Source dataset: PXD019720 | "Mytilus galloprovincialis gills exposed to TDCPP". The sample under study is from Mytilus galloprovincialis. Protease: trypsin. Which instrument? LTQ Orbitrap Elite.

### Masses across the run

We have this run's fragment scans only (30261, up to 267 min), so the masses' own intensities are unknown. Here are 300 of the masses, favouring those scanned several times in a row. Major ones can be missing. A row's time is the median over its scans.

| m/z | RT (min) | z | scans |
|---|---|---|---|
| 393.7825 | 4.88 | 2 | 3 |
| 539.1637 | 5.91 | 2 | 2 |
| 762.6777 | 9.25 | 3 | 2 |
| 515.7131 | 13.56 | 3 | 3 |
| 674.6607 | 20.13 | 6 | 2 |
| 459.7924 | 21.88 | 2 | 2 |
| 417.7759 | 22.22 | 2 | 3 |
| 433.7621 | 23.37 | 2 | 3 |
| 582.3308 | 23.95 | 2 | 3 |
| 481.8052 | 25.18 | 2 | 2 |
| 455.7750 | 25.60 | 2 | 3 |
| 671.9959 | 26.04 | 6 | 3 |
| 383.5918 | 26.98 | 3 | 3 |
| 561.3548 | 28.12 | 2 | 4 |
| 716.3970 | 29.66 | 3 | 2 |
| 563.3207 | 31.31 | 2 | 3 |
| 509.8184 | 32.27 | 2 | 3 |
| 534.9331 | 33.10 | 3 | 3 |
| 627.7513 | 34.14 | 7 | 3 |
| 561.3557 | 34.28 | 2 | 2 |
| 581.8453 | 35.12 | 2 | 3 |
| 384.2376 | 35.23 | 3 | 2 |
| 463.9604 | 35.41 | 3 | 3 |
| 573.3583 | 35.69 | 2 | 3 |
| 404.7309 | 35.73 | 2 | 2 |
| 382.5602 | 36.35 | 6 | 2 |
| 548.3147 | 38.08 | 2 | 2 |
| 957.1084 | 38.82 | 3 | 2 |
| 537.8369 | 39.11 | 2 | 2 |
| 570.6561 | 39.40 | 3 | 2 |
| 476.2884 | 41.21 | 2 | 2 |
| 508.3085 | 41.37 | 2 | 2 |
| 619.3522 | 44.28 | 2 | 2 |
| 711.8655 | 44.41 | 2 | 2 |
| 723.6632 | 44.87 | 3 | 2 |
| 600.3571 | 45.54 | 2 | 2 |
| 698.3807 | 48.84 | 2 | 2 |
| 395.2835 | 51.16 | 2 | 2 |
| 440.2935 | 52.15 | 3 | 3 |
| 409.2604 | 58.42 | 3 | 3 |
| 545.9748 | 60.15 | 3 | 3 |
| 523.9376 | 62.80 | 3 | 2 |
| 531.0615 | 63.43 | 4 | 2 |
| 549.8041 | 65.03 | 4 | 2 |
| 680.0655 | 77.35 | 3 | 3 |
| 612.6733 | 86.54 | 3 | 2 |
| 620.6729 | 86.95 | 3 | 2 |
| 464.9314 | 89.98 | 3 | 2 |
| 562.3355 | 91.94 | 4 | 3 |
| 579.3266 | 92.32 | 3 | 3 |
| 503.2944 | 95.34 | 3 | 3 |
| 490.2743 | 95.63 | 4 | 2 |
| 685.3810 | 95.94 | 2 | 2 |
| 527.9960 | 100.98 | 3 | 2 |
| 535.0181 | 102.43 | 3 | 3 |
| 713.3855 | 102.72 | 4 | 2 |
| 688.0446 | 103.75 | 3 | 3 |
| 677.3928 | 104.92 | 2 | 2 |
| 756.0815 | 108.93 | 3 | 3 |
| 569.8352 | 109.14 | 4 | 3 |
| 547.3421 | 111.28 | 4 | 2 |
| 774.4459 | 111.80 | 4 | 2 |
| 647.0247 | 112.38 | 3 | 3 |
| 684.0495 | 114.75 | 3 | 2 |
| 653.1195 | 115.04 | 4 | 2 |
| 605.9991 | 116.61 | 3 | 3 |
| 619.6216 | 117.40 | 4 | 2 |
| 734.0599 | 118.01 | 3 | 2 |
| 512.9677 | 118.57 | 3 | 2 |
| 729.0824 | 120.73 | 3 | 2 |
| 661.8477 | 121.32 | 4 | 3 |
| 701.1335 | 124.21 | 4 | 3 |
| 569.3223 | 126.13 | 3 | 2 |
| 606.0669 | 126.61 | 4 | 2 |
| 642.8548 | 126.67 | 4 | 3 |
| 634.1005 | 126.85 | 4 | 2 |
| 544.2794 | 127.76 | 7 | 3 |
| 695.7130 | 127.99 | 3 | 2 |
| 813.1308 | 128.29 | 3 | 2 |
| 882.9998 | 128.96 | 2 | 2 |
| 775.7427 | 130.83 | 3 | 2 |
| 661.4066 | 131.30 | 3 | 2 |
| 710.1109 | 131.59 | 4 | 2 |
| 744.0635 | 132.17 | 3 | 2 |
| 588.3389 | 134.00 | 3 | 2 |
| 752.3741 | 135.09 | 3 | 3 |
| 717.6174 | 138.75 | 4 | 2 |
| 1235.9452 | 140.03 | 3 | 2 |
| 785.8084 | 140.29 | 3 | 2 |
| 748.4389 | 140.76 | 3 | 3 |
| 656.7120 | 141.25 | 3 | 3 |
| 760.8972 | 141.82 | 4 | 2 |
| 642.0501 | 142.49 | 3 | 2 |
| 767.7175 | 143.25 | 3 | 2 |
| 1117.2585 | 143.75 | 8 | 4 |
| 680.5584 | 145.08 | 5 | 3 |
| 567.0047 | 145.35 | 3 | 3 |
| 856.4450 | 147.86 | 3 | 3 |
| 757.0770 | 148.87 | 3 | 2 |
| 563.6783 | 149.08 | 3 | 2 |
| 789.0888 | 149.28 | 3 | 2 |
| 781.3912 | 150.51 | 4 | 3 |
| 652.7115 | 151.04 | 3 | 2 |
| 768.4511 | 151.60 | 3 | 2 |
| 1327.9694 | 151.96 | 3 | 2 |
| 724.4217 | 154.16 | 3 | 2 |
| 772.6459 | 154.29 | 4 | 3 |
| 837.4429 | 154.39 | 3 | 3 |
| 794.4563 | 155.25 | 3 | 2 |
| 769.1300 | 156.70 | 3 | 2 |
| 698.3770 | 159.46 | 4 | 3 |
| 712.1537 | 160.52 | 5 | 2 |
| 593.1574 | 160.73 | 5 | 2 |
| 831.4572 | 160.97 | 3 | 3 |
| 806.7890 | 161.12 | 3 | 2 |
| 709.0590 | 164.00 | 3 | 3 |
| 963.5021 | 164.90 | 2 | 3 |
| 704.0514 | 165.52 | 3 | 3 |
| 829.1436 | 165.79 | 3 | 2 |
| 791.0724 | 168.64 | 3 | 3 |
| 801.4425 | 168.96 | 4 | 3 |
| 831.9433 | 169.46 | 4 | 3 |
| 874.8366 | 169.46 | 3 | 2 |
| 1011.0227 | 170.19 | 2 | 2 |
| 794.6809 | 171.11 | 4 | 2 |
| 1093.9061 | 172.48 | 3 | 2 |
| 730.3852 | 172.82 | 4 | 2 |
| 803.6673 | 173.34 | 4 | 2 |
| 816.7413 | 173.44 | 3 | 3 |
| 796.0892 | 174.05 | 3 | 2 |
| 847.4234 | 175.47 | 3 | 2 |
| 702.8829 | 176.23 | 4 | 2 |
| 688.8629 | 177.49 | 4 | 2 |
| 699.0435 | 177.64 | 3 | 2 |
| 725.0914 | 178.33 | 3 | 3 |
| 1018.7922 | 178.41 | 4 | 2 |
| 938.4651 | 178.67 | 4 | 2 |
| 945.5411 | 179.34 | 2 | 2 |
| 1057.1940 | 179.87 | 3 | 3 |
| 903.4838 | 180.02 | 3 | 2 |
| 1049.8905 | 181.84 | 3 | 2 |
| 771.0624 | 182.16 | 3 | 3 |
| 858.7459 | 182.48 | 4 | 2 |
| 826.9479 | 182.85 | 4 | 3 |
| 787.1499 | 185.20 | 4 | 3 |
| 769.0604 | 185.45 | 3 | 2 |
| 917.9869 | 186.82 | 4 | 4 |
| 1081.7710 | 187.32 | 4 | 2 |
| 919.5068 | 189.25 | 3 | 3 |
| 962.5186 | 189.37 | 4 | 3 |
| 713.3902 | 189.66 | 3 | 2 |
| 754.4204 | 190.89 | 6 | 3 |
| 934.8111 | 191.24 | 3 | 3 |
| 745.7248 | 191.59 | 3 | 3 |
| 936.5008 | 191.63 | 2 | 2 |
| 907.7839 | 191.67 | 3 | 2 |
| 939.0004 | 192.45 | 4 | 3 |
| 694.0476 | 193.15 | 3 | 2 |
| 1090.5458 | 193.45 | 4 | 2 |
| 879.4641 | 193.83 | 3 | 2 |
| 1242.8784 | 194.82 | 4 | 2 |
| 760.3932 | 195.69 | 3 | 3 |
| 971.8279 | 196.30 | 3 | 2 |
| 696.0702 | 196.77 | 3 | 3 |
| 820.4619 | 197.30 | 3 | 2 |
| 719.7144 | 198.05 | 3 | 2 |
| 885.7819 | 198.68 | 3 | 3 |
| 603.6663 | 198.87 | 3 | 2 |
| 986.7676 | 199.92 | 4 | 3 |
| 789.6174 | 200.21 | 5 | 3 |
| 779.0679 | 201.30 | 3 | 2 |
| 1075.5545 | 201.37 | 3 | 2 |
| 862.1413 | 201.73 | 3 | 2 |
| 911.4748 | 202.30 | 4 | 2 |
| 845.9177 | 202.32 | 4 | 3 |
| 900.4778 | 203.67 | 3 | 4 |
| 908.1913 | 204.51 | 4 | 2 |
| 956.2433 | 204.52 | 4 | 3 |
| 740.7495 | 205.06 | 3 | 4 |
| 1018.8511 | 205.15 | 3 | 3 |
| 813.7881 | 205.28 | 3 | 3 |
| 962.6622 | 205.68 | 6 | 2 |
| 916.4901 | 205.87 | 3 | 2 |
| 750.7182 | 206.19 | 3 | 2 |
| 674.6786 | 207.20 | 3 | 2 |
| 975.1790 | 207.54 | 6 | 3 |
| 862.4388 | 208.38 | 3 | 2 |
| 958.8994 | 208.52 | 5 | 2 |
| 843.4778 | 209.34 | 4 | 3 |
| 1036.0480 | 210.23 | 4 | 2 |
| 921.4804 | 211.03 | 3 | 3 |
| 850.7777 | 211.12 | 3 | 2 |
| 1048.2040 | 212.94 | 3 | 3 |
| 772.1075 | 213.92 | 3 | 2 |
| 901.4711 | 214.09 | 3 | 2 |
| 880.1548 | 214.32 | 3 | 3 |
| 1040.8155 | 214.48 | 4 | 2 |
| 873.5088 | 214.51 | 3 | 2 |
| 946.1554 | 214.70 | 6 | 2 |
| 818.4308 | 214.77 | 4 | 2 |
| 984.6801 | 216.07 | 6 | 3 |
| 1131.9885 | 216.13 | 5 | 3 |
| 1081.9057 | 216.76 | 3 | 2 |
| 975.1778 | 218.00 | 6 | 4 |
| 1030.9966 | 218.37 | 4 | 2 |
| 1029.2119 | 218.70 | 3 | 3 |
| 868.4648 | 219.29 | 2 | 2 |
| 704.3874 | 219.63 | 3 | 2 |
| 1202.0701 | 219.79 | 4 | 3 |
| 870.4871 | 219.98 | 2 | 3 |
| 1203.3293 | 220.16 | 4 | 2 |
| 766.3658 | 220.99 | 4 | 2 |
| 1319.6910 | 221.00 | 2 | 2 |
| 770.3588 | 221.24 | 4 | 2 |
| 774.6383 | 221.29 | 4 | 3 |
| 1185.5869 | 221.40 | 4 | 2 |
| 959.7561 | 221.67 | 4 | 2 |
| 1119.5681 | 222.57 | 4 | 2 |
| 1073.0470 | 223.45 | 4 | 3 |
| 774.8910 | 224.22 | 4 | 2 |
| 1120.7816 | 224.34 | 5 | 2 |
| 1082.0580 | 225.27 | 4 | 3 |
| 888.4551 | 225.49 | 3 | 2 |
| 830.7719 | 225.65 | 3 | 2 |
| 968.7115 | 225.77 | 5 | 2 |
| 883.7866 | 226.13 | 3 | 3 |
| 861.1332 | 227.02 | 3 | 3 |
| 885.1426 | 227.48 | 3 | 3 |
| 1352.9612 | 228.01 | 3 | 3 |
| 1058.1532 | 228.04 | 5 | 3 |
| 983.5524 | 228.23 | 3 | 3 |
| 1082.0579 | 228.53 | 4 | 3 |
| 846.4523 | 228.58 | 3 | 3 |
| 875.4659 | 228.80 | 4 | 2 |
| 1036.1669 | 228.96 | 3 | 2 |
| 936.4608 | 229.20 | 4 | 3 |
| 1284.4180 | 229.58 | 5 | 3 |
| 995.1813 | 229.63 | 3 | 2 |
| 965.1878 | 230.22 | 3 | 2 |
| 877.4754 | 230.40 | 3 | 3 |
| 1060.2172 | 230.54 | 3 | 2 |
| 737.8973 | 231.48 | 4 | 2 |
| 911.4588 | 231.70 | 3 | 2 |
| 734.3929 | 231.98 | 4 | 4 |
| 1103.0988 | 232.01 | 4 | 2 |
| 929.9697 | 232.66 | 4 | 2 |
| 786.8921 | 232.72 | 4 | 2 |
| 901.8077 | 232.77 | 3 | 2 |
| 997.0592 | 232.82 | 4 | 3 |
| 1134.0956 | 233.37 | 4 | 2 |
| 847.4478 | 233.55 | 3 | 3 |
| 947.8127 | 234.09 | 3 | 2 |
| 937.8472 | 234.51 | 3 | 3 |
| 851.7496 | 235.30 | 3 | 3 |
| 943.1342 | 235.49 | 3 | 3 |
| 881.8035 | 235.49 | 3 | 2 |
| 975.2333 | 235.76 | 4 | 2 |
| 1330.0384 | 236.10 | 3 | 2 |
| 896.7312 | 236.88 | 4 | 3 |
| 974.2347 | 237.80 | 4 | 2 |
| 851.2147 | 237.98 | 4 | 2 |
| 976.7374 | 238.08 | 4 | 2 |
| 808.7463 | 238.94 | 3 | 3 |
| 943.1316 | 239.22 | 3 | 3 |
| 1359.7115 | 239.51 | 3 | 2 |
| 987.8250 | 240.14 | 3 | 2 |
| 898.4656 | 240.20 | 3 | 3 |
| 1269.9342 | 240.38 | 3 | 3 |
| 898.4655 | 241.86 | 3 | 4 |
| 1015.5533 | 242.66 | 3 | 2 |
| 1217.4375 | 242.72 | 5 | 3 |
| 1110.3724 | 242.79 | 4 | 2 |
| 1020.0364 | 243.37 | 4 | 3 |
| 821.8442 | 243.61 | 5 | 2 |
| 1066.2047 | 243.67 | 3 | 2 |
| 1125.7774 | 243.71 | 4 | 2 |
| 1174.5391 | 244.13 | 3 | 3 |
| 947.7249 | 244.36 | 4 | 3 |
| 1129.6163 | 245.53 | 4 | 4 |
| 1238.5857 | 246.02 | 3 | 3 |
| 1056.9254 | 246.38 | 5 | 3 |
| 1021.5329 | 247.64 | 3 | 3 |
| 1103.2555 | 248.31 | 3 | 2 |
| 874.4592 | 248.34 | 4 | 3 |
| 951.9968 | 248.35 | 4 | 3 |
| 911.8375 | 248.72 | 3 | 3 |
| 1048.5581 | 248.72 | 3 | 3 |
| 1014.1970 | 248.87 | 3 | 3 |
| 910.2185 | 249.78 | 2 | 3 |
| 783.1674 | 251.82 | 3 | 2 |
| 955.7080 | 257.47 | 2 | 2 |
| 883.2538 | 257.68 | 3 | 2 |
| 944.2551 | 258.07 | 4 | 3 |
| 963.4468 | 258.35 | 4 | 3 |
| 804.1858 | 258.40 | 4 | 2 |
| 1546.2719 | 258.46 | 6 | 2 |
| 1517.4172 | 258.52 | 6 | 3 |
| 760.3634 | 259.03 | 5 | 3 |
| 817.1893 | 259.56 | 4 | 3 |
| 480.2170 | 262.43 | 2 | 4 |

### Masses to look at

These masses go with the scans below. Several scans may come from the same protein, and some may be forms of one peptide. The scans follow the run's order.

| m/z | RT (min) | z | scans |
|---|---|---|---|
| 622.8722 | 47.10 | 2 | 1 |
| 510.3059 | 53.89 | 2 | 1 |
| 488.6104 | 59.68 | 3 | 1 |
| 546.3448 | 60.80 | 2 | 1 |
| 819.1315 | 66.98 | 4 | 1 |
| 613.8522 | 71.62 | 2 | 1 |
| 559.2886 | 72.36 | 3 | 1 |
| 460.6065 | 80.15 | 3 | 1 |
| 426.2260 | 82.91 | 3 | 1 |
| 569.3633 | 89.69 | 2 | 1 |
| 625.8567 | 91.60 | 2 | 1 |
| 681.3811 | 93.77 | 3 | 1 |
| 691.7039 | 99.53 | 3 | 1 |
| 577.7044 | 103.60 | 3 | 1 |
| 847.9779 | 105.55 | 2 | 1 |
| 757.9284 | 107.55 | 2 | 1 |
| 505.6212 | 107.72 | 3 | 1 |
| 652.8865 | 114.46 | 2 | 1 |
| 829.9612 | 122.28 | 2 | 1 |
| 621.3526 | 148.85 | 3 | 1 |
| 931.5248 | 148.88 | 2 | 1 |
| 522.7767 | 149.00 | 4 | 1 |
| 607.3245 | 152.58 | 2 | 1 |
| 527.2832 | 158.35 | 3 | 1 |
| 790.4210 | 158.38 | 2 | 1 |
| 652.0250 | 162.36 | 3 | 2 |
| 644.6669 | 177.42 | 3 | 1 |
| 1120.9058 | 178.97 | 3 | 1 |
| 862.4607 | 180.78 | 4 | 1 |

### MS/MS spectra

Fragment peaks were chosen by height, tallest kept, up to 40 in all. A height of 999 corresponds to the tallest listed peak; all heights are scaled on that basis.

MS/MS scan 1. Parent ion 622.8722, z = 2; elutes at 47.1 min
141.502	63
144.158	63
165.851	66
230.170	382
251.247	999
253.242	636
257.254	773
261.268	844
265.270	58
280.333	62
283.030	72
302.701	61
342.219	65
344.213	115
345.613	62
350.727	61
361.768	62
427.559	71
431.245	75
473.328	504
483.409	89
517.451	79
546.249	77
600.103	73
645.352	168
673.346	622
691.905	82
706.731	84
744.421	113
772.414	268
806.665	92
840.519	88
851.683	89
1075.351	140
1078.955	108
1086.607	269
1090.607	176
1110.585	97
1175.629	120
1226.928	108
Marked peaks: 230.170 whole tag | 344.213 b1 | 431.245 b2 | 473.328 y2 | 645.352 a5 | 673.346 b5 | 744.421 a6 | 772.414 b6
Possible identities:
- (+229.16)-NSAGNVPK(+229.16) 50%
From: Apoptosis inhibitor 5 (MGAL_10B004225, A0A8B6BZA9), if the peptide is right

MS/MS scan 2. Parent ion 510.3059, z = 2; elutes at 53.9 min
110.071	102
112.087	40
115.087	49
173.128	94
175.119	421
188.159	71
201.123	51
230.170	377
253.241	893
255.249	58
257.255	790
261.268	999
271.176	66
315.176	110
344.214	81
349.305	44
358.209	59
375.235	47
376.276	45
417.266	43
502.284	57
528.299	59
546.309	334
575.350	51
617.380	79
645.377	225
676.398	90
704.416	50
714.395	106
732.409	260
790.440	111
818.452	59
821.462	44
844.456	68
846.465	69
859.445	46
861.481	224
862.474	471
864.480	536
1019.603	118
Marked peaks: 112.087 immonium R-17 | 175.119 y1 | 230.170 whole tag | 271.176 y2-17 | 344.214 b1 | 358.209 y3-17 | 375.235 y3 | 417.266 a2 | 528.299 b3-18 | 546.309 b3 | 575.350 y5 | 617.380 a4 | 645.377 b4 | 676.398 y6 | 704.416 a5 | 714.395 b5-18 | 732.409 b5 | 1019.603 p
Possible identities:
- (+229.16)-NTTVSLR 99%
From: Ribosomal protein L15 (MGAL_10B017926, A0A8B6GIJ9)

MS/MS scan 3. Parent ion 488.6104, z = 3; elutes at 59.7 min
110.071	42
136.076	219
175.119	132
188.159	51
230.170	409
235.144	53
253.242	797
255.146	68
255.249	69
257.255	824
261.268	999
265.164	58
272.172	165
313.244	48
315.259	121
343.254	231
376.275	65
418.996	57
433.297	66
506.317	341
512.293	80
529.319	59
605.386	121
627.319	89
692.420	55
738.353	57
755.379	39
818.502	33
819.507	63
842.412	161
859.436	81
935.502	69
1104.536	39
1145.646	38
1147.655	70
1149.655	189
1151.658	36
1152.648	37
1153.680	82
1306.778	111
Marked peaks: 136.076 immonium Y | 175.119 y1 | 230.170 whole tag | 255.146 y2-17 | 265.164 y4(2+) | 272.172 y2 | 315.259 a1 | 343.254 b1 | 506.317 b2 | 512.293 y4-17 | 529.319 y4 | 605.386 b3 | 627.319 y5-17 | 692.420 b4 | 755.379 y6-17 | 842.412 y7-17 | 859.436 y7 | 935.502 b6 | 1104.536 y9-17
Possible identities:
- (+229.16)-IYVSQDTRPR 99%
From: Uncharacterized protein (MGAL_10B004440, A0A8B6GZH6)

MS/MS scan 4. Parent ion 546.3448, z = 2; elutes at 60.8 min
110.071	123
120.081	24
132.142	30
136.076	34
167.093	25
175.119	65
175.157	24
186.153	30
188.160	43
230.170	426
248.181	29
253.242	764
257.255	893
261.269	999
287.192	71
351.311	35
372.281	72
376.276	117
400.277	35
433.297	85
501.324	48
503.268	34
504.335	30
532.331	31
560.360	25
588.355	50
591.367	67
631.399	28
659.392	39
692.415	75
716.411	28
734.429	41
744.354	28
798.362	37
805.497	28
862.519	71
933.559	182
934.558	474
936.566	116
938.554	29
Marked peaks: 230.170 whole tag | 287.192 b1 | 372.281 a2 | 376.276 y1 | 400.277 b2 | 433.297 y2 | 501.324 b3 | 504.335 y3 | 560.360 a4 | 588.355 b4 | 591.367 y4 | 631.399 a5 | 659.392 b5 | 692.415 y5 | 716.411 b6 | 805.497 y6
Possible identities:
- (+229.16)-GLTSAGK(+229.16) 90%
From: Ribosomal protein L15 (MGAL_10B017926, A0A8B6GIJ9)

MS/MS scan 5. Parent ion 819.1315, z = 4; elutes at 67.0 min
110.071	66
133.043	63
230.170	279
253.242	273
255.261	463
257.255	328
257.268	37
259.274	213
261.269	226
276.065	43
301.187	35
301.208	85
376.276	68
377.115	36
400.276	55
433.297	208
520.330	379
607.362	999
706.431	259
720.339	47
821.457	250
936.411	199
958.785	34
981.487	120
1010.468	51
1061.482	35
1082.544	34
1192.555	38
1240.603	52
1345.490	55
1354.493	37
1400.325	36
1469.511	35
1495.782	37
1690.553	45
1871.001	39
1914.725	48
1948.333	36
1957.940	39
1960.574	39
Marked peaks: 110.071 immonium H | 133.043 immonium C(cam) | 230.170 whole tag | 276.065 int C(+57.02)D | 301.208 b1 | 376.276 y1 | 377.115 int C(+57.02)TD | 400.276 b2 | 433.297 y2 | 520.330 y3 | 607.362 y4 | 706.431 y5 | 720.339 b4 | 821.457 y6 | 936.411 b6 | 981.487 y7 | 1082.544 y8 | 1240.603 y10
Possible identities:
- (+229.16)-AVC(+57.02)C(+57.02)TDGK(+229.16)HC(+57.02)C(+57.02)PEGTTC(+57.02)DVSSGK(+229.16) 99%
From: Granulins domain-containing protein (MGAL_10B073416, A0A8B6EV71)

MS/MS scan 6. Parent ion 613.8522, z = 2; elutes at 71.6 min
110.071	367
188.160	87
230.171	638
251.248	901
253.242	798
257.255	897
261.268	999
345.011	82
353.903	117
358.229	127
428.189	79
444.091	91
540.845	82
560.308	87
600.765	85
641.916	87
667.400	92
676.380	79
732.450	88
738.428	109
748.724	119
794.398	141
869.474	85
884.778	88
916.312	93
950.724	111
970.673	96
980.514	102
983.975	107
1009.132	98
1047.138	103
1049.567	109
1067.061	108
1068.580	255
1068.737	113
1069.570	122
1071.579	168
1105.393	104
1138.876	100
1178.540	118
Marked peaks: 230.171 whole tag | 358.229 b1 | 560.308 b3 | 667.400 y4 | 738.428 y5 | 794.398 b5 | 869.474 y6
Possible identities:
- (+229.16)-QMAYAGK(+229.16) 90%
From: Uncharacterized protein (MGAL_10B071818, A0A8B6D982)

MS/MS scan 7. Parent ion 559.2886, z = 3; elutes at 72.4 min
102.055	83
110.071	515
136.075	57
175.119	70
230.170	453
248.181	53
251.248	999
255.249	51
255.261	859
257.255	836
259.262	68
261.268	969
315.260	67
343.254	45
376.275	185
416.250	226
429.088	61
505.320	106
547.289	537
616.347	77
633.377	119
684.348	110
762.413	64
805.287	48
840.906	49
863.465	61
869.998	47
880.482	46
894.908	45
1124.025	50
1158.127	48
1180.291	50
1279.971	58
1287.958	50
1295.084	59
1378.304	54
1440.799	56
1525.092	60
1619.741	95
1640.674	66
Marked peaks: 102.055 immonium E | 110.071 immonium H | 230.170 whole tag | 376.275 y1 | 416.250 b1 | 505.320 y2 | 547.289 b2 | 616.347 y3-17 | 633.377 y3 | 684.348 b3 | 762.413 y4 | 863.465 y5
Possible identities:
- (+229.16)-WMHETEQEK(+229.16) 99%
From: Uncharacterized protein (MGAL_10B054782, A0A8B6CF55)

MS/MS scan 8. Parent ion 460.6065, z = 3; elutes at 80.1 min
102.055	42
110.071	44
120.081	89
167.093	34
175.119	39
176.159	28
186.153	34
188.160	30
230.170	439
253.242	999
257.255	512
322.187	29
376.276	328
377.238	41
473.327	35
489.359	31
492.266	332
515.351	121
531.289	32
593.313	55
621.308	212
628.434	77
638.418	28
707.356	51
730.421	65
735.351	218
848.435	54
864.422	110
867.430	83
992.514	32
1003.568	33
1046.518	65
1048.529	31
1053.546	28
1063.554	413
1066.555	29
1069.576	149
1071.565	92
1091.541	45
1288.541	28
Marked peaks: 102.055 immonium E | 120.081 immonium F | 230.170 whole tag | 376.276 y1 | 377.238 b1 | 492.266 b2 | 515.351 y2-17 | 593.313 a3 | 621.308 b3 | 628.434 y3-17 | 707.356 a4 | 735.351 b4 | 848.435 b5 | 1003.568 y6
Possible identities:
- (+229.16)-FDENLRK(+229.16) 95%
From: Uncharacterized protein (AM593_01734, A0A3L5TVL3)

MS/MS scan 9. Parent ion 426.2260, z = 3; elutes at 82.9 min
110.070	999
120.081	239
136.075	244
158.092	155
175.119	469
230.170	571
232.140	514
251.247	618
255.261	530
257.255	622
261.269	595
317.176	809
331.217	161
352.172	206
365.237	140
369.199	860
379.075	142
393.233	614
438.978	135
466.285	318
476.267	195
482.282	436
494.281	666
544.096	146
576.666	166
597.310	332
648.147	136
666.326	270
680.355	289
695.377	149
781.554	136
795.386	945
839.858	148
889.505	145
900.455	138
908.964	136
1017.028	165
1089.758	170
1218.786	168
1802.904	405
Marked peaks: 110.070 immonium H | 136.075 immonium Y | 158.092 y1-17 | 175.119 y1 | 230.170 whole tag | 232.140 y2 | 352.172 y3-17 | 365.237 a1 | 369.199 y3 | 393.233 b1 | 466.285 a2 | 476.267 b2-18 | 482.282 y4 | 494.281 b2 | 597.310 y5 | 680.355 b3 | 795.386 b4
Possible identities:
- (+229.16)-YTWDIHGR 99%
From: PLAT domain-containing protein (MGAL_10B034120, A0A8B6ER29)

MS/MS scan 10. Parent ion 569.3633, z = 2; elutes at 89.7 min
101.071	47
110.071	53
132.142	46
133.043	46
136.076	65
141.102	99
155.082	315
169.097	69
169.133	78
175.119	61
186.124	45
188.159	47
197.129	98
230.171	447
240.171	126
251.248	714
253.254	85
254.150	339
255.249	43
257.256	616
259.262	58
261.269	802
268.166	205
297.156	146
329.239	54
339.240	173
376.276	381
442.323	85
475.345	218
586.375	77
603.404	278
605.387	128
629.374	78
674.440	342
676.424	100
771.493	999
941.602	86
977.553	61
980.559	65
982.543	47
Marked peaks: 101.071 immonium Q | 169.133 a2 | 197.129 b2 | 230.171 whole tag | 254.150 b3 | 268.166 int PGL | 297.156 int PAQ | 376.276 y1 | 475.345 y2 | 586.375 y3-17 | 603.404 y3 | 674.440 y4 | 771.493 y5 | 941.602 y7
Possible identities:
- VPGLPAQVK(+229.16) 99%
From: Arachidonate 5-lipoxygenase (MGAL_10B037563, A0A8B6EVT8)

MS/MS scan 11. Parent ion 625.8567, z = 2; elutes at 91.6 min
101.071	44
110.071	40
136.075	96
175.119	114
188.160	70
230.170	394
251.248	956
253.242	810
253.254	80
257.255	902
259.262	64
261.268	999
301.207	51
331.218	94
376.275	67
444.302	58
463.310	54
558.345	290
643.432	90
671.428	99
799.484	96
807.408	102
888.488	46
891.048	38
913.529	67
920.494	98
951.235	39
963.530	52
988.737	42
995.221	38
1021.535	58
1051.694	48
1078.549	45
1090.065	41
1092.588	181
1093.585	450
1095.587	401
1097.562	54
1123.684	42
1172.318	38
Marked peaks: 101.071 immonium Q | 136.075 immonium Y | 175.119 y1 | 230.170 whole tag | 331.218 b1 | 444.302 b2 | 558.345 b3 | 643.432 a4 | 671.428 b4 | 799.484 b5 | 807.408 y6 | 913.529 b6 | 920.494 y7
Possible identities:
- (+229.16)-TINIQNYR 99%
From: Cilia-and flagella-associated protein 96 (MGAL_10B061854, A0A8B6CAJ7)

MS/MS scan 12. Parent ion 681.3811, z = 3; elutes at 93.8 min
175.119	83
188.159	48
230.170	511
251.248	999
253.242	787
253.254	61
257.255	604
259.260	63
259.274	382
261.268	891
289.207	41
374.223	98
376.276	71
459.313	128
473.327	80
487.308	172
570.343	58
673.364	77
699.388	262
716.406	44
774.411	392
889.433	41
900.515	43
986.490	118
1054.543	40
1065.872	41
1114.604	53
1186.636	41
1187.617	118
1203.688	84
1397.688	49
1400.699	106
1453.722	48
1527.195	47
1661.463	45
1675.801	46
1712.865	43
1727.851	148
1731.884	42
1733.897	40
Marked peaks: 175.119 y1 | 230.170 whole tag | 289.207 a1 | 374.223 b2 | 459.313 a3 | 487.308 b3 | 570.343 int PDK(+229.16) | 673.364 y6 | 699.388 b5 | 774.411 y7 | 889.433 y8 | 986.490 y9
Possible identities:
- (+229.16)-SGLPDK(+229.16)PDTPLNSSR 99%
From: Uncharacterized protein (MGAL_10B054782, A0A8B6CF55)

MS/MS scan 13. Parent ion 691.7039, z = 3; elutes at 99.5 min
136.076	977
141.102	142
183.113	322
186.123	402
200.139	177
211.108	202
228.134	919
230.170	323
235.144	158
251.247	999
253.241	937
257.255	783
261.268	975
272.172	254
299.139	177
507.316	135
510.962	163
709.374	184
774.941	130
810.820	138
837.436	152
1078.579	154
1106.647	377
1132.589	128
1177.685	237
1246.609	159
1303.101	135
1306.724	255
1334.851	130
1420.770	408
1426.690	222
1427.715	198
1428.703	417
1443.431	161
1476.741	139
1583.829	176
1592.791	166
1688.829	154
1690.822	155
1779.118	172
Marked peaks: nothing assigned
Possible identities: no peptide assigned

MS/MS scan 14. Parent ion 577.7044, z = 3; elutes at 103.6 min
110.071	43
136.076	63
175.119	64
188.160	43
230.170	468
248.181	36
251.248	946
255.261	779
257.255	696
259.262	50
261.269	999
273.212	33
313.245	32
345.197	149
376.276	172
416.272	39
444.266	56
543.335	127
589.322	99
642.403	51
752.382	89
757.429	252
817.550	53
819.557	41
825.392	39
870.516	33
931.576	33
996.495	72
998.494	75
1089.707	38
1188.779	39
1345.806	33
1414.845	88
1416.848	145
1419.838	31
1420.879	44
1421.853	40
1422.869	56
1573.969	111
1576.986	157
Marked peaks: 230.170 whole tag | 345.197 b1 | 376.276 y1 | 416.272 a2 | 444.266 b2 | 543.335 b3 | 642.403 b4 | 757.429 b5 | 870.516 b6 | 1089.707 y5 | 1188.779 y6
Possible identities:
- (+229.16)-DVVVDIQK(+229.16)K(+229.16) 90%
From: Nuclear migration protein nudC (MGAL_10B074680, A0A8B6GXZ3)

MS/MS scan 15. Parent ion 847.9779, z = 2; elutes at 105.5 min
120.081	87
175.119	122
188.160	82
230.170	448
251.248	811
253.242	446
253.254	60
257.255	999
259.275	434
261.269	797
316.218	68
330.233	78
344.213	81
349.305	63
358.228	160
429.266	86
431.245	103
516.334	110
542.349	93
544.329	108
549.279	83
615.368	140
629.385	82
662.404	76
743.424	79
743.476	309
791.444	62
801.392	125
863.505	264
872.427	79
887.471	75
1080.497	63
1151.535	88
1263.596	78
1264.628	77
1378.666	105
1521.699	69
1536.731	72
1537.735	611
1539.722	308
Marked peaks: 120.081 immonium F | 230.170 whole tag | 330.233 a1 | 358.228 b1 | 429.266 b2 | 542.349 b3 | 629.385 b4 | 662.404 y4 | 791.444 y5
Possible identities:
- (+229.16)-QALSQFEAQSK(+229.16) 90%
From: Cleavage and polyadenylation specificity factor subunit 6 (MGAL_10B010384, A0A8B6GKI2)

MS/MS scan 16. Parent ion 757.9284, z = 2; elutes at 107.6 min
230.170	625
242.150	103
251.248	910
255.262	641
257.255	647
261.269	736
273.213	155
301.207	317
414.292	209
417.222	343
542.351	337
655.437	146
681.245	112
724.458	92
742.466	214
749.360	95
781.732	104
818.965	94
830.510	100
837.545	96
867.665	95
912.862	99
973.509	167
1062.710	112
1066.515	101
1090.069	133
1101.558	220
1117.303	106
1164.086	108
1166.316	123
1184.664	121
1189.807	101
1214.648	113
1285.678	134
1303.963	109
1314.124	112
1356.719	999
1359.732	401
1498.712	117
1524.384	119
Marked peaks: 230.170 whole tag | 273.213 a1 | 301.207 b1 | 414.292 b2 | 417.222 y3 | 542.351 b3 | 655.437 b4 | 724.458 b5-18 | 742.466 b5 | 837.545 b6-18 | 973.509 y8 | 1101.558 y9 | 1214.648 y10
Possible identities:
- (+229.16)-AIQLSLQDNQR 99%
From: Signal transducing adaptor molecule (MGAL_10B079229, A0A8B6E4U7)

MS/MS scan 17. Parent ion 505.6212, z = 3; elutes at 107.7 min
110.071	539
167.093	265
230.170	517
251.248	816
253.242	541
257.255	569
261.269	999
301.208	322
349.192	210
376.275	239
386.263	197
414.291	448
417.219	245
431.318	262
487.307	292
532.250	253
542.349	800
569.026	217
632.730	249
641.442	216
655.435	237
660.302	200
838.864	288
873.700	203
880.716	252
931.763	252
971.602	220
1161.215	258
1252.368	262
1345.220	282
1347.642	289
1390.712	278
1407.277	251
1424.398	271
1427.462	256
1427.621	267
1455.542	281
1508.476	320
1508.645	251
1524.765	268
Same neutral mass as scan 16, in a different charge state and at about the same time. Shared peaks include scan 16's b1, b2, b3, b4 and y3.
Marked peaks: 230.170 whole tag | 301.208 b1 | 414.291 b2 | 417.219 y3 | 532.250 y4 | 542.349 b3 | 655.435 b4 | 660.302 y5
Possible identities:
- (+229.16)-AIQLSLQDNQR 99%
From: Signal transducing adaptor molecule (MGAL_10B079229, A0A8B6E4U7)

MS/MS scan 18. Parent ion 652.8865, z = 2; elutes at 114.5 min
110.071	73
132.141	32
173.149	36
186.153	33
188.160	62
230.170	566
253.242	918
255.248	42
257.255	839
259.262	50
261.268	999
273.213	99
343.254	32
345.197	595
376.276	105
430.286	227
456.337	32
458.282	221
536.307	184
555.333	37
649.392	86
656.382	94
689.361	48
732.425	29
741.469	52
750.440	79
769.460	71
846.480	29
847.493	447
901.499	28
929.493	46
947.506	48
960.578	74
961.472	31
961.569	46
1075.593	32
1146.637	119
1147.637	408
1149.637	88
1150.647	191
Marked peaks: 230.170 whole tag | 345.197 b1 | 376.276 y1 | 430.286 a2 | 458.282 b2 | 536.307 y2 | 555.333 b3 | 649.392 y3 | 656.382 b4 | 732.425 y4-18 | 741.469 a5 | 750.440 y4 | 769.460 b5 | 847.493 y5 | 901.499 a6 | 929.493 b6 | 960.578 y6
Possible identities:
- (+229.16)-DLPTLC(+57.02)K(+229.16) 99%
From: a variant or close relative of Apoptosis inhibitor 5 (MGAL_10B004225, A0A8B6BZA9)

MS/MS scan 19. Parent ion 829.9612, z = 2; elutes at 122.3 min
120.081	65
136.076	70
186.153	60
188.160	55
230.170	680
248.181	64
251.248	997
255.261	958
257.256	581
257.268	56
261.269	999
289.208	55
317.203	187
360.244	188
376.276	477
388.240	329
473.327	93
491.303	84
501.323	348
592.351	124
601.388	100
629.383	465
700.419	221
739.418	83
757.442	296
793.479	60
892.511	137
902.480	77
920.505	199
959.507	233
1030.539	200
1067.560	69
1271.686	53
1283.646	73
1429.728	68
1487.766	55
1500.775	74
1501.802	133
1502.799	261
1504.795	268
Marked peaks: 120.081 immonium F | 136.076 immonium Y | 230.170 whole tag | 289.208 a1 | 317.203 b1 | 360.244 a2 | 376.276 y1 | 388.240 b2 | 473.327 a3 | 491.303 y2 | 501.323 b3 | 592.351 y3 | 601.388 a4 | 629.383 b4 | 700.419 b5 | 739.418 y4 | 757.442 b6 | 892.511 a7 | 902.480 y5 | 920.505 b7 | 959.507 y6 | 1030.539 y7 | 1271.686 y9 | 1283.646 b10
Possible identities:
- (+229.16)-SALQAGYFTDK(+229.16) 99%
From: Cilia-and flagella-associated protein 96 (MGAL_10B061854, A0A8B6CAJ7)

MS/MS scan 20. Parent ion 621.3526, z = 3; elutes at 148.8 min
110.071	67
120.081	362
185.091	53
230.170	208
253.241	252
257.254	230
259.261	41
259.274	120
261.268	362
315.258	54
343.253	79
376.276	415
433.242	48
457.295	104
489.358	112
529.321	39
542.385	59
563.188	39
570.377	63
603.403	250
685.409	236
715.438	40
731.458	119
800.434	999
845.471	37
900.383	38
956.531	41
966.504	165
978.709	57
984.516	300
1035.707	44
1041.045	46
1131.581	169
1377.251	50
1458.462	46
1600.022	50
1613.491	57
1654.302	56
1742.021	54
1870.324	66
Marked peaks: 120.081 immonium F | 185.091 int PS | 230.170 whole tag | 315.258 a1 | 343.253 b1 | 376.276 y1 | 457.295 b2 | 489.358 y2 | 542.385 a3 | 570.377 b3 | 603.403 y3 | 685.409 b4 | 731.458 y4 | 800.434 b5 | 966.504 b7-18 | 984.516 b7 | 1131.581 b8
Possible identities:
- (+229.16)-INIDDPSFQNIK(+229.16) 99%
From: Uncharacterized protein (AM593_01734, A0A3L5TVL3)

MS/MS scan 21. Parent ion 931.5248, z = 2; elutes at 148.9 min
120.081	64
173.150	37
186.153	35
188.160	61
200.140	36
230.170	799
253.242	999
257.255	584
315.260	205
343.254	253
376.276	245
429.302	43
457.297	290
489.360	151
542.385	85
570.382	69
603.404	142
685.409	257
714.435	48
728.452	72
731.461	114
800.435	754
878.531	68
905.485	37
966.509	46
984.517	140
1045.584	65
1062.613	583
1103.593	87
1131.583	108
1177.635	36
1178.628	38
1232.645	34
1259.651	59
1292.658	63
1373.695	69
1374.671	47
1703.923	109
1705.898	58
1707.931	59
Same neutral mass as scan 20, in a different charge state and at about the same time. The peaks in common include scan 20's b4, b5, b7, b8, y1, y2, y3 and y4.
Marked peaks: 120.081 immonium F | 230.170 whole tag | 315.260 a1 | 343.254 b1 | 376.276 y1 | 429.302 a2 | 457.297 b2 | 489.360 y2 | 542.385 a3 | 570.382 b3 | 603.404 y3 | 685.409 b4 | 714.435 y4-17 | 731.461 y4 | 800.435 b5 | 878.531 y5 | 966.509 b7-18 | 984.517 b7 | 1045.584 y7-17 | 1062.613 y7 | 1103.593 a8 | 1131.583 b8 | 1177.635 y8 | 1259.651 b9 | 1292.658 y9 | 1373.695 b10
Possible identities:
- (+229.16)-INIDDPSFQNIK(+229.16) 99%
From: Uncharacterized protein (AM593_01734, A0A3L5TVL3)

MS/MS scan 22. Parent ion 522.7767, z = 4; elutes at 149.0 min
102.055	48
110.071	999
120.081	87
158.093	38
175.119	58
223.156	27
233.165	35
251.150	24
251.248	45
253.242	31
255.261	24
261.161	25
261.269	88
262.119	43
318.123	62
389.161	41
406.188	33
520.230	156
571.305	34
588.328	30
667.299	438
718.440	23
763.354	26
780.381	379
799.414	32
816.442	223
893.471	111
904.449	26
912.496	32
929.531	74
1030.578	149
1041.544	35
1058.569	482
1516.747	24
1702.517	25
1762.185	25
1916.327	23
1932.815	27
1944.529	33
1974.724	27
Marked peaks: 102.055 immonium E | 110.071 immonium H | 120.081 immonium F | 158.093 y1-17 | 175.119 y1 | 223.156 int HL-28 | 233.165 int LF-28 | 251.150 int HL | 261.161 int LF | 262.119 int FN | 318.123 y2-17 | 389.161 y3-17 | 406.188 y3 | 520.230 y4 | 571.305 b3-17 | 588.328 b3 | 667.299 y5 | 763.354 y6-17 | 780.381 y6 | 799.414 b5-17 | 816.442 b5 | 893.471 y7 | 912.496 b6-17 | 929.531 b6 | 1030.578 a7 | 1041.544 b7-17 | 1058.569 b7
Possible identities:
- (+229.16)-RSDLDLEHLLFNAC(+57.02)R 99%
From: Uncharacterized protein (AM593_01734, A0A3L5TVL3)

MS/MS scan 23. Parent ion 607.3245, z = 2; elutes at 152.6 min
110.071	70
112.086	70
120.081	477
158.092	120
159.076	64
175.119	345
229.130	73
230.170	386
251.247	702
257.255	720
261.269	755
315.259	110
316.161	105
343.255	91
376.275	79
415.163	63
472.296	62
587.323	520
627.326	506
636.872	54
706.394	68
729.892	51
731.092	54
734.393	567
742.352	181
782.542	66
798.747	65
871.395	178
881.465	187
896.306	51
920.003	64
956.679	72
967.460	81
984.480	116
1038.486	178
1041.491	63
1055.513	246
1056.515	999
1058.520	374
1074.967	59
Marked peaks: 112.086 immonium R-17 | 120.081 immonium F | 158.092 y1-17 | 175.119 y1 | 229.130 y2-17 | 230.170 whole tag | 315.259 a1 | 316.161 y3-17 | 343.255 b1 | 472.296 b2 | 587.323 b3 | 627.326 y5 | 706.394 a4 | 734.393 b4 | 742.352 y6 | 871.395 y7 | 881.465 b5
Possible identities:
- (+229.16)-IEDFFSAR 99%
From: a variant or close relative of alpha-L-fucosidase (MGAL_10B077546, A0A8B6C5K4)

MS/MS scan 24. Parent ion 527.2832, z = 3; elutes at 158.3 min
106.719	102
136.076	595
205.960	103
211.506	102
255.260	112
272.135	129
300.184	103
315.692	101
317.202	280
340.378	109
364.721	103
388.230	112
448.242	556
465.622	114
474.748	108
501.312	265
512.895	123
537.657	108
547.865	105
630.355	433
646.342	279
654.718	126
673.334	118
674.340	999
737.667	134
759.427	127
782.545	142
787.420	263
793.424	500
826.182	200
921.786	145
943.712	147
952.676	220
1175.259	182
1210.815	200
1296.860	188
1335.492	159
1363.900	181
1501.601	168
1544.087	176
Marked peaks: 136.076 immonium Y | 272.135 y2-17 | 317.202 b1 | 388.230 y3 | 448.242 b2 | 501.312 y4 | 630.355 y5 | 646.342 a4 | 674.340 b4 | 759.427 a5 | 787.420 b5 | 793.424 y6
Possible identities:
- (+229.16)-SMPELYELVNR 99%
From: alpha-L-fucosidase (MGAL_10B077546, A0A8B6C5K4)

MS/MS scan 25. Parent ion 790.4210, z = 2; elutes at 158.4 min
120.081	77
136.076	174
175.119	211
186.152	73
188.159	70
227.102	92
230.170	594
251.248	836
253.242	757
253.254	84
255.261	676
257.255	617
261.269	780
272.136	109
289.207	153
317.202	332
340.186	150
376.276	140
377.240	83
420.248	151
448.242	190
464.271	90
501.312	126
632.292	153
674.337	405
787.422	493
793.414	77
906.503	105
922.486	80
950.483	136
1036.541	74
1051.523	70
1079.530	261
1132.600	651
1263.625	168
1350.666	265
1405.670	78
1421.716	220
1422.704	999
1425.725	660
Same neutral mass as scan 24, in a different charge state and at about the same time. Shared peaks include scan 24's b1, b2, b4, b5, y4 and y6.
Marked peaks: 136.076 immonium Y | 175.119 y1 | 230.170 whole tag | 272.136 y2-17 | 289.207 a1 | 317.202 b1 | 340.186 int PEL | 420.248 a2 | 448.242 b2 | 501.312 y4 | 632.292 int PELYE | 674.337 b4 | 787.422 b5 | 793.414 y6 | 906.503 y7 | 922.486 a6 | 950.483 b6 | 1079.530 b7 | 1132.600 y9
Possible identities:
- (+229.16)-SMPELYELVNR 99%
From: alpha-L-fucosidase (MGAL_10B077546, A0A8B6C5K4)

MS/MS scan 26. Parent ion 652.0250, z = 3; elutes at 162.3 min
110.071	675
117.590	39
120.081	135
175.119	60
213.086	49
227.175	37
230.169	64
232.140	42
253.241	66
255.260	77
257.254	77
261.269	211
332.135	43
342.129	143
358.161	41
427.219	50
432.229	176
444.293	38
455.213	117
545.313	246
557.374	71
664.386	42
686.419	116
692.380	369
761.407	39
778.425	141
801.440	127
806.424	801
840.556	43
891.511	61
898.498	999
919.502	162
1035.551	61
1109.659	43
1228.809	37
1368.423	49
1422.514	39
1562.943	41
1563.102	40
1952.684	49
Marked peaks: 110.071 immonium H | 120.081 immonium F | 175.119 y1 | 213.086 int PD | 227.175 int II | 230.169 whole tag | 232.140 y2 | 342.129 int PDE | 358.161 int DEI | 432.229 b2 | 444.293 y4 | 455.213 int PDEI | 545.313 b3 | 557.374 y5 | 664.386 a4 | 686.419 y6 | 692.380 b4 | 778.425 a5 | 801.440 y7 | 806.424 b5 | 891.511 a6 | 898.498 y8 | 919.502 b6 | 1035.551 y9
Possible identities:
- (+229.16)-SDLFNIHPDEIIVGR 99%
From: PFL domain-containing protein (MGAL_10B084225, A0A8B6H7L8)

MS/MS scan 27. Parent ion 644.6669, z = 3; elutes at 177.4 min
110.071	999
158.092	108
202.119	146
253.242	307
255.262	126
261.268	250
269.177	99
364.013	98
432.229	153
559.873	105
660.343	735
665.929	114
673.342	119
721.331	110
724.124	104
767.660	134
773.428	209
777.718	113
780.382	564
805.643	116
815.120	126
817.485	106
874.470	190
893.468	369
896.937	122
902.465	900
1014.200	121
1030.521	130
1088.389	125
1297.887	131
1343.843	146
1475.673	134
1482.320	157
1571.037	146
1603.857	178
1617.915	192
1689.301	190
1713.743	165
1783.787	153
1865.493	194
Relative to scan 22, the neutral mass is about 156.10 Da lighter. Recurring here: scan 22's y6 and y7. Moved by the same mass: scan 22's b3 to 432.229 (b2 here), b5 to 660.343 (b4 here), b6 to 773.428 (b5 here), b7 to 902.465 (b6 here).
Marked peaks: 110.071 immonium H | 158.092 y1-17 | 432.229 b2 | 660.343 b4 | 773.428 b5 | 780.382 y6 | 874.470 a6 | 893.468 y7 | 902.465 b6 | 1030.521 y8
Possible identities:
- (+229.16)-SDLDLEHLLFNAC(+57.02)R 90%
From: Uncharacterized protein (AM593_01734, A0A3L5TVL3)

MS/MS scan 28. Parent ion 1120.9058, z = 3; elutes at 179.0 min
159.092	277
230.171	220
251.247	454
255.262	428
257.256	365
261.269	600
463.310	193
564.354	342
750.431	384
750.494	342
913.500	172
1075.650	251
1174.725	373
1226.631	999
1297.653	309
Marked peaks: 159.092 immonium W | 230.171 whole tag | 463.310 y2 | 564.354 y3 | 750.431 y4 | 750.494 b2 | 913.500 y5 | 1075.650 b5 | 1174.725 b6 | 1226.631 y8 | 1297.653 y9
Possible identities:
- (+229.16)-YK(+229.16)PEVVWSDGEWEAPDTYWTSK(+229.16) 90%
From: alpha-L-fucosidase (MGAL_10B077546, A0A8B6C5K4)

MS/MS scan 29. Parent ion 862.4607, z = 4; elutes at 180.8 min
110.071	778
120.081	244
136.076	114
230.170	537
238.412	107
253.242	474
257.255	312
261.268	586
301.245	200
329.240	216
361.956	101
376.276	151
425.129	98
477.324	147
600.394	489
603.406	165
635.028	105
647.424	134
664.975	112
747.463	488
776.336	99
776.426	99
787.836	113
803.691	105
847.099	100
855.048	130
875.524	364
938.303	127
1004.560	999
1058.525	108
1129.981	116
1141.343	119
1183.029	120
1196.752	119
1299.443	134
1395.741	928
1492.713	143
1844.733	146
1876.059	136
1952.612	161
Marked peaks: 110.071 immonium H | 120.081 immonium F | 136.076 immonium Y | 230.170 whole tag | 301.245 a1 | 329.240 b1 | 376.276 y1 | 477.324 y2 | 600.394 b4 | 747.463 b5 | 875.524 b6 | 1004.560 b7 | 1395.741 b10
Possible identities:
- (+229.16)-VLGTFQEIYDHIQTPEEERGDLAVTK(+229.16) 90%
From: Solute carrier family 8 (Sodium/calcium exchanger) (MGAL_10B082457, A0A8B6D9R4)

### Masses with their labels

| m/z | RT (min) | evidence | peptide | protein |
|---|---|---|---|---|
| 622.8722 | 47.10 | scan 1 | (+229.16)-NSAGNVPK(+229.16) (only a guess) | Apoptosis inhibitor 5 (A0A8B6BZA9), if the peptide is right |
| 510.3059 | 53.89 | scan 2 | (+229.16)-NTTVSLR | Ribosomal protein L15 (A0A8B6GIJ9) |
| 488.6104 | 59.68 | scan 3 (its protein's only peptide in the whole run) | (+229.16)-IYVSQDTRPR | Uncharacterized protein (A0A8B6GZH6) (rests on one peptide) |
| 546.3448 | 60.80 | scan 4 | (+229.16)-GLTSAGK(+229.16) | Ribosomal protein L15 (A0A8B6GIJ9) |
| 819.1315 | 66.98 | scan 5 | (+229.16)-AVC(+57.02)C(+57.02)TDGK(+229.16)HC(+57.02)C(+57.02)PEGTTC(+57.02)DVSSGK(+229.16) | Granulins domain-containing protein (A0A8B6EV71) |
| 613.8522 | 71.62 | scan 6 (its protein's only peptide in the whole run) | (+229.16)-QMAYAGK(+229.16) | Uncharacterized protein (A0A8B6D982) (rests on one peptide) |
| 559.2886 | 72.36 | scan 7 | (+229.16)-WMHETEQEK(+229.16) | Uncharacterized protein (A0A8B6CF55) |
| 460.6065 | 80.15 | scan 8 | (+229.16)-FDENLRK(+229.16) | Uncharacterized protein (A0A3L5TVL3) |
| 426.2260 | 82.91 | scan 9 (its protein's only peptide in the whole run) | (+229.16)-YTWDIHGR | PLAT domain-containing protein (A0A8B6ER29) (rests on one peptide) |
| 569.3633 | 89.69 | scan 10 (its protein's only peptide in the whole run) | VPGLPAQVK(+229.16) | Arachidonate 5-lipoxygenase (A0A8B6EVT8) (rests on one peptide) |
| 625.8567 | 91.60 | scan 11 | (+229.16)-TINIQNYR | Cilia-and flagella-associated protein 96 (A0A8B6CAJ7) |
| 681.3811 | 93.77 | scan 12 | (+229.16)-SGLPDK(+229.16)PDTPLNSSR | Uncharacterized protein (A0A8B6CF55) |
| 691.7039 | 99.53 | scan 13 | unlabelled | - |
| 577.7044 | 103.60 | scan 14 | (+229.16)-DVVVDIQK(+229.16)K(+229.16) | Nuclear migration protein nudC (A0A8B6GXZ3) |
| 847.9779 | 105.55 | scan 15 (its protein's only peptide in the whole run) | (+229.16)-QALSQFEAQSK(+229.16) | Cleavage and polyadenylation specificity factor subunit 6 (A0A8B6GKI2) (rests on one peptide) |
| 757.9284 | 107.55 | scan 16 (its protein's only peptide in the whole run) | (+229.16)-AIQLSLQDNQR | Signal transducing adaptor molecule (A0A8B6E4U7) (rests on one peptide) |
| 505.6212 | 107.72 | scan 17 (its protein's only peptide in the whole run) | (+229.16)-AIQLSLQDNQR | Signal transducing adaptor molecule (A0A8B6E4U7) (rests on one peptide) |
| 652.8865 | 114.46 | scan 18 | (+229.16)-DLPTLC(+57.02)K(+229.16) | a variant or close relative of Apoptosis inhibitor 5 (A0A8B6BZA9) |
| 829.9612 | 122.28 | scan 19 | (+229.16)-SALQAGYFTDK(+229.16) | Cilia-and flagella-associated protein 96 (A0A8B6CAJ7) |
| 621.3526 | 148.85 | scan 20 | (+229.16)-INIDDPSFQNIK(+229.16) | Uncharacterized protein (A0A3L5TVL3) |
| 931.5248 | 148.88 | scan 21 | (+229.16)-INIDDPSFQNIK(+229.16) | Uncharacterized protein (A0A3L5TVL3) |
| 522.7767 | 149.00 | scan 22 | (+229.16)-RSDLDLEHLLFNAC(+57.02)R | Uncharacterized protein (A0A3L5TVL3) |
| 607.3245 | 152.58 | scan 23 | (+229.16)-IEDFFSAR | a variant or close relative of alpha-L-fucosidase (A0A8B6C5K4) |
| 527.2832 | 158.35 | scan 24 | (+229.16)-SMPELYELVNR | alpha-L-fucosidase (A0A8B6C5K4) |
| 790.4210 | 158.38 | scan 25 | (+229.16)-SMPELYELVNR | alpha-L-fucosidase (A0A8B6C5K4) |
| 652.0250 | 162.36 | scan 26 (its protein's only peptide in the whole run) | (+229.16)-SDLFNIHPDEIIVGR | PFL domain-containing protein (A0A8B6H7L8) (rests on one peptide) |
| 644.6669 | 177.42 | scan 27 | (+229.16)-SDLDLEHLLFNAC(+57.02)R | Uncharacterized protein (A0A3L5TVL3) |
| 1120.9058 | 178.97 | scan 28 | (+229.16)-YK(+229.16)PEVVWSDGEWEAPDTYWTSK(+229.16) | alpha-L-fucosidase (A0A8B6C5K4) |
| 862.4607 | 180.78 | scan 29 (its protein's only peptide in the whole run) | (+229.16)-VLGTFQEIYDHIQTPEEERGDLAVTK(+229.16) | Solute carrier family 8 (Sodium/calcium exchanger) (A0A8B6D9R4) (rests on one peptide) |

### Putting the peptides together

- Scans 2 and 4: 2 peptides of Ribosomal protein L15 (MGAL_10B017926, A0A8B6GIJ9). These scans cover residues 169-175 and 201-207 of its 210 residues.
- Scans 7 and 12: 2 peptides of Uncharacterized protein (MGAL_10B054782, A0A8B6CF55). These scans cover residues 193-201 and 360-374 of its 717 residues.
- Scans 8, 20, 21, 22 and 27: 4 peptides of Uncharacterized protein (AM593_01734, A0A3L5TVL3). These scans cover residues 45-56 and 94-115 of its 122 residues.
- Scans 11 and 19: 2 peptides of Cilia-and flagella-associated protein 96 (MGAL_10B061854, A0A8B6CAJ7). These scans cover residues 53-63 and 298-305 of its 311 residues.
- Scans 23, 24, 25 and 28: 3 peptides of alpha-L-fucosidase (MGAL_10B077546, A0A8B6C5K4) or of its close relatives.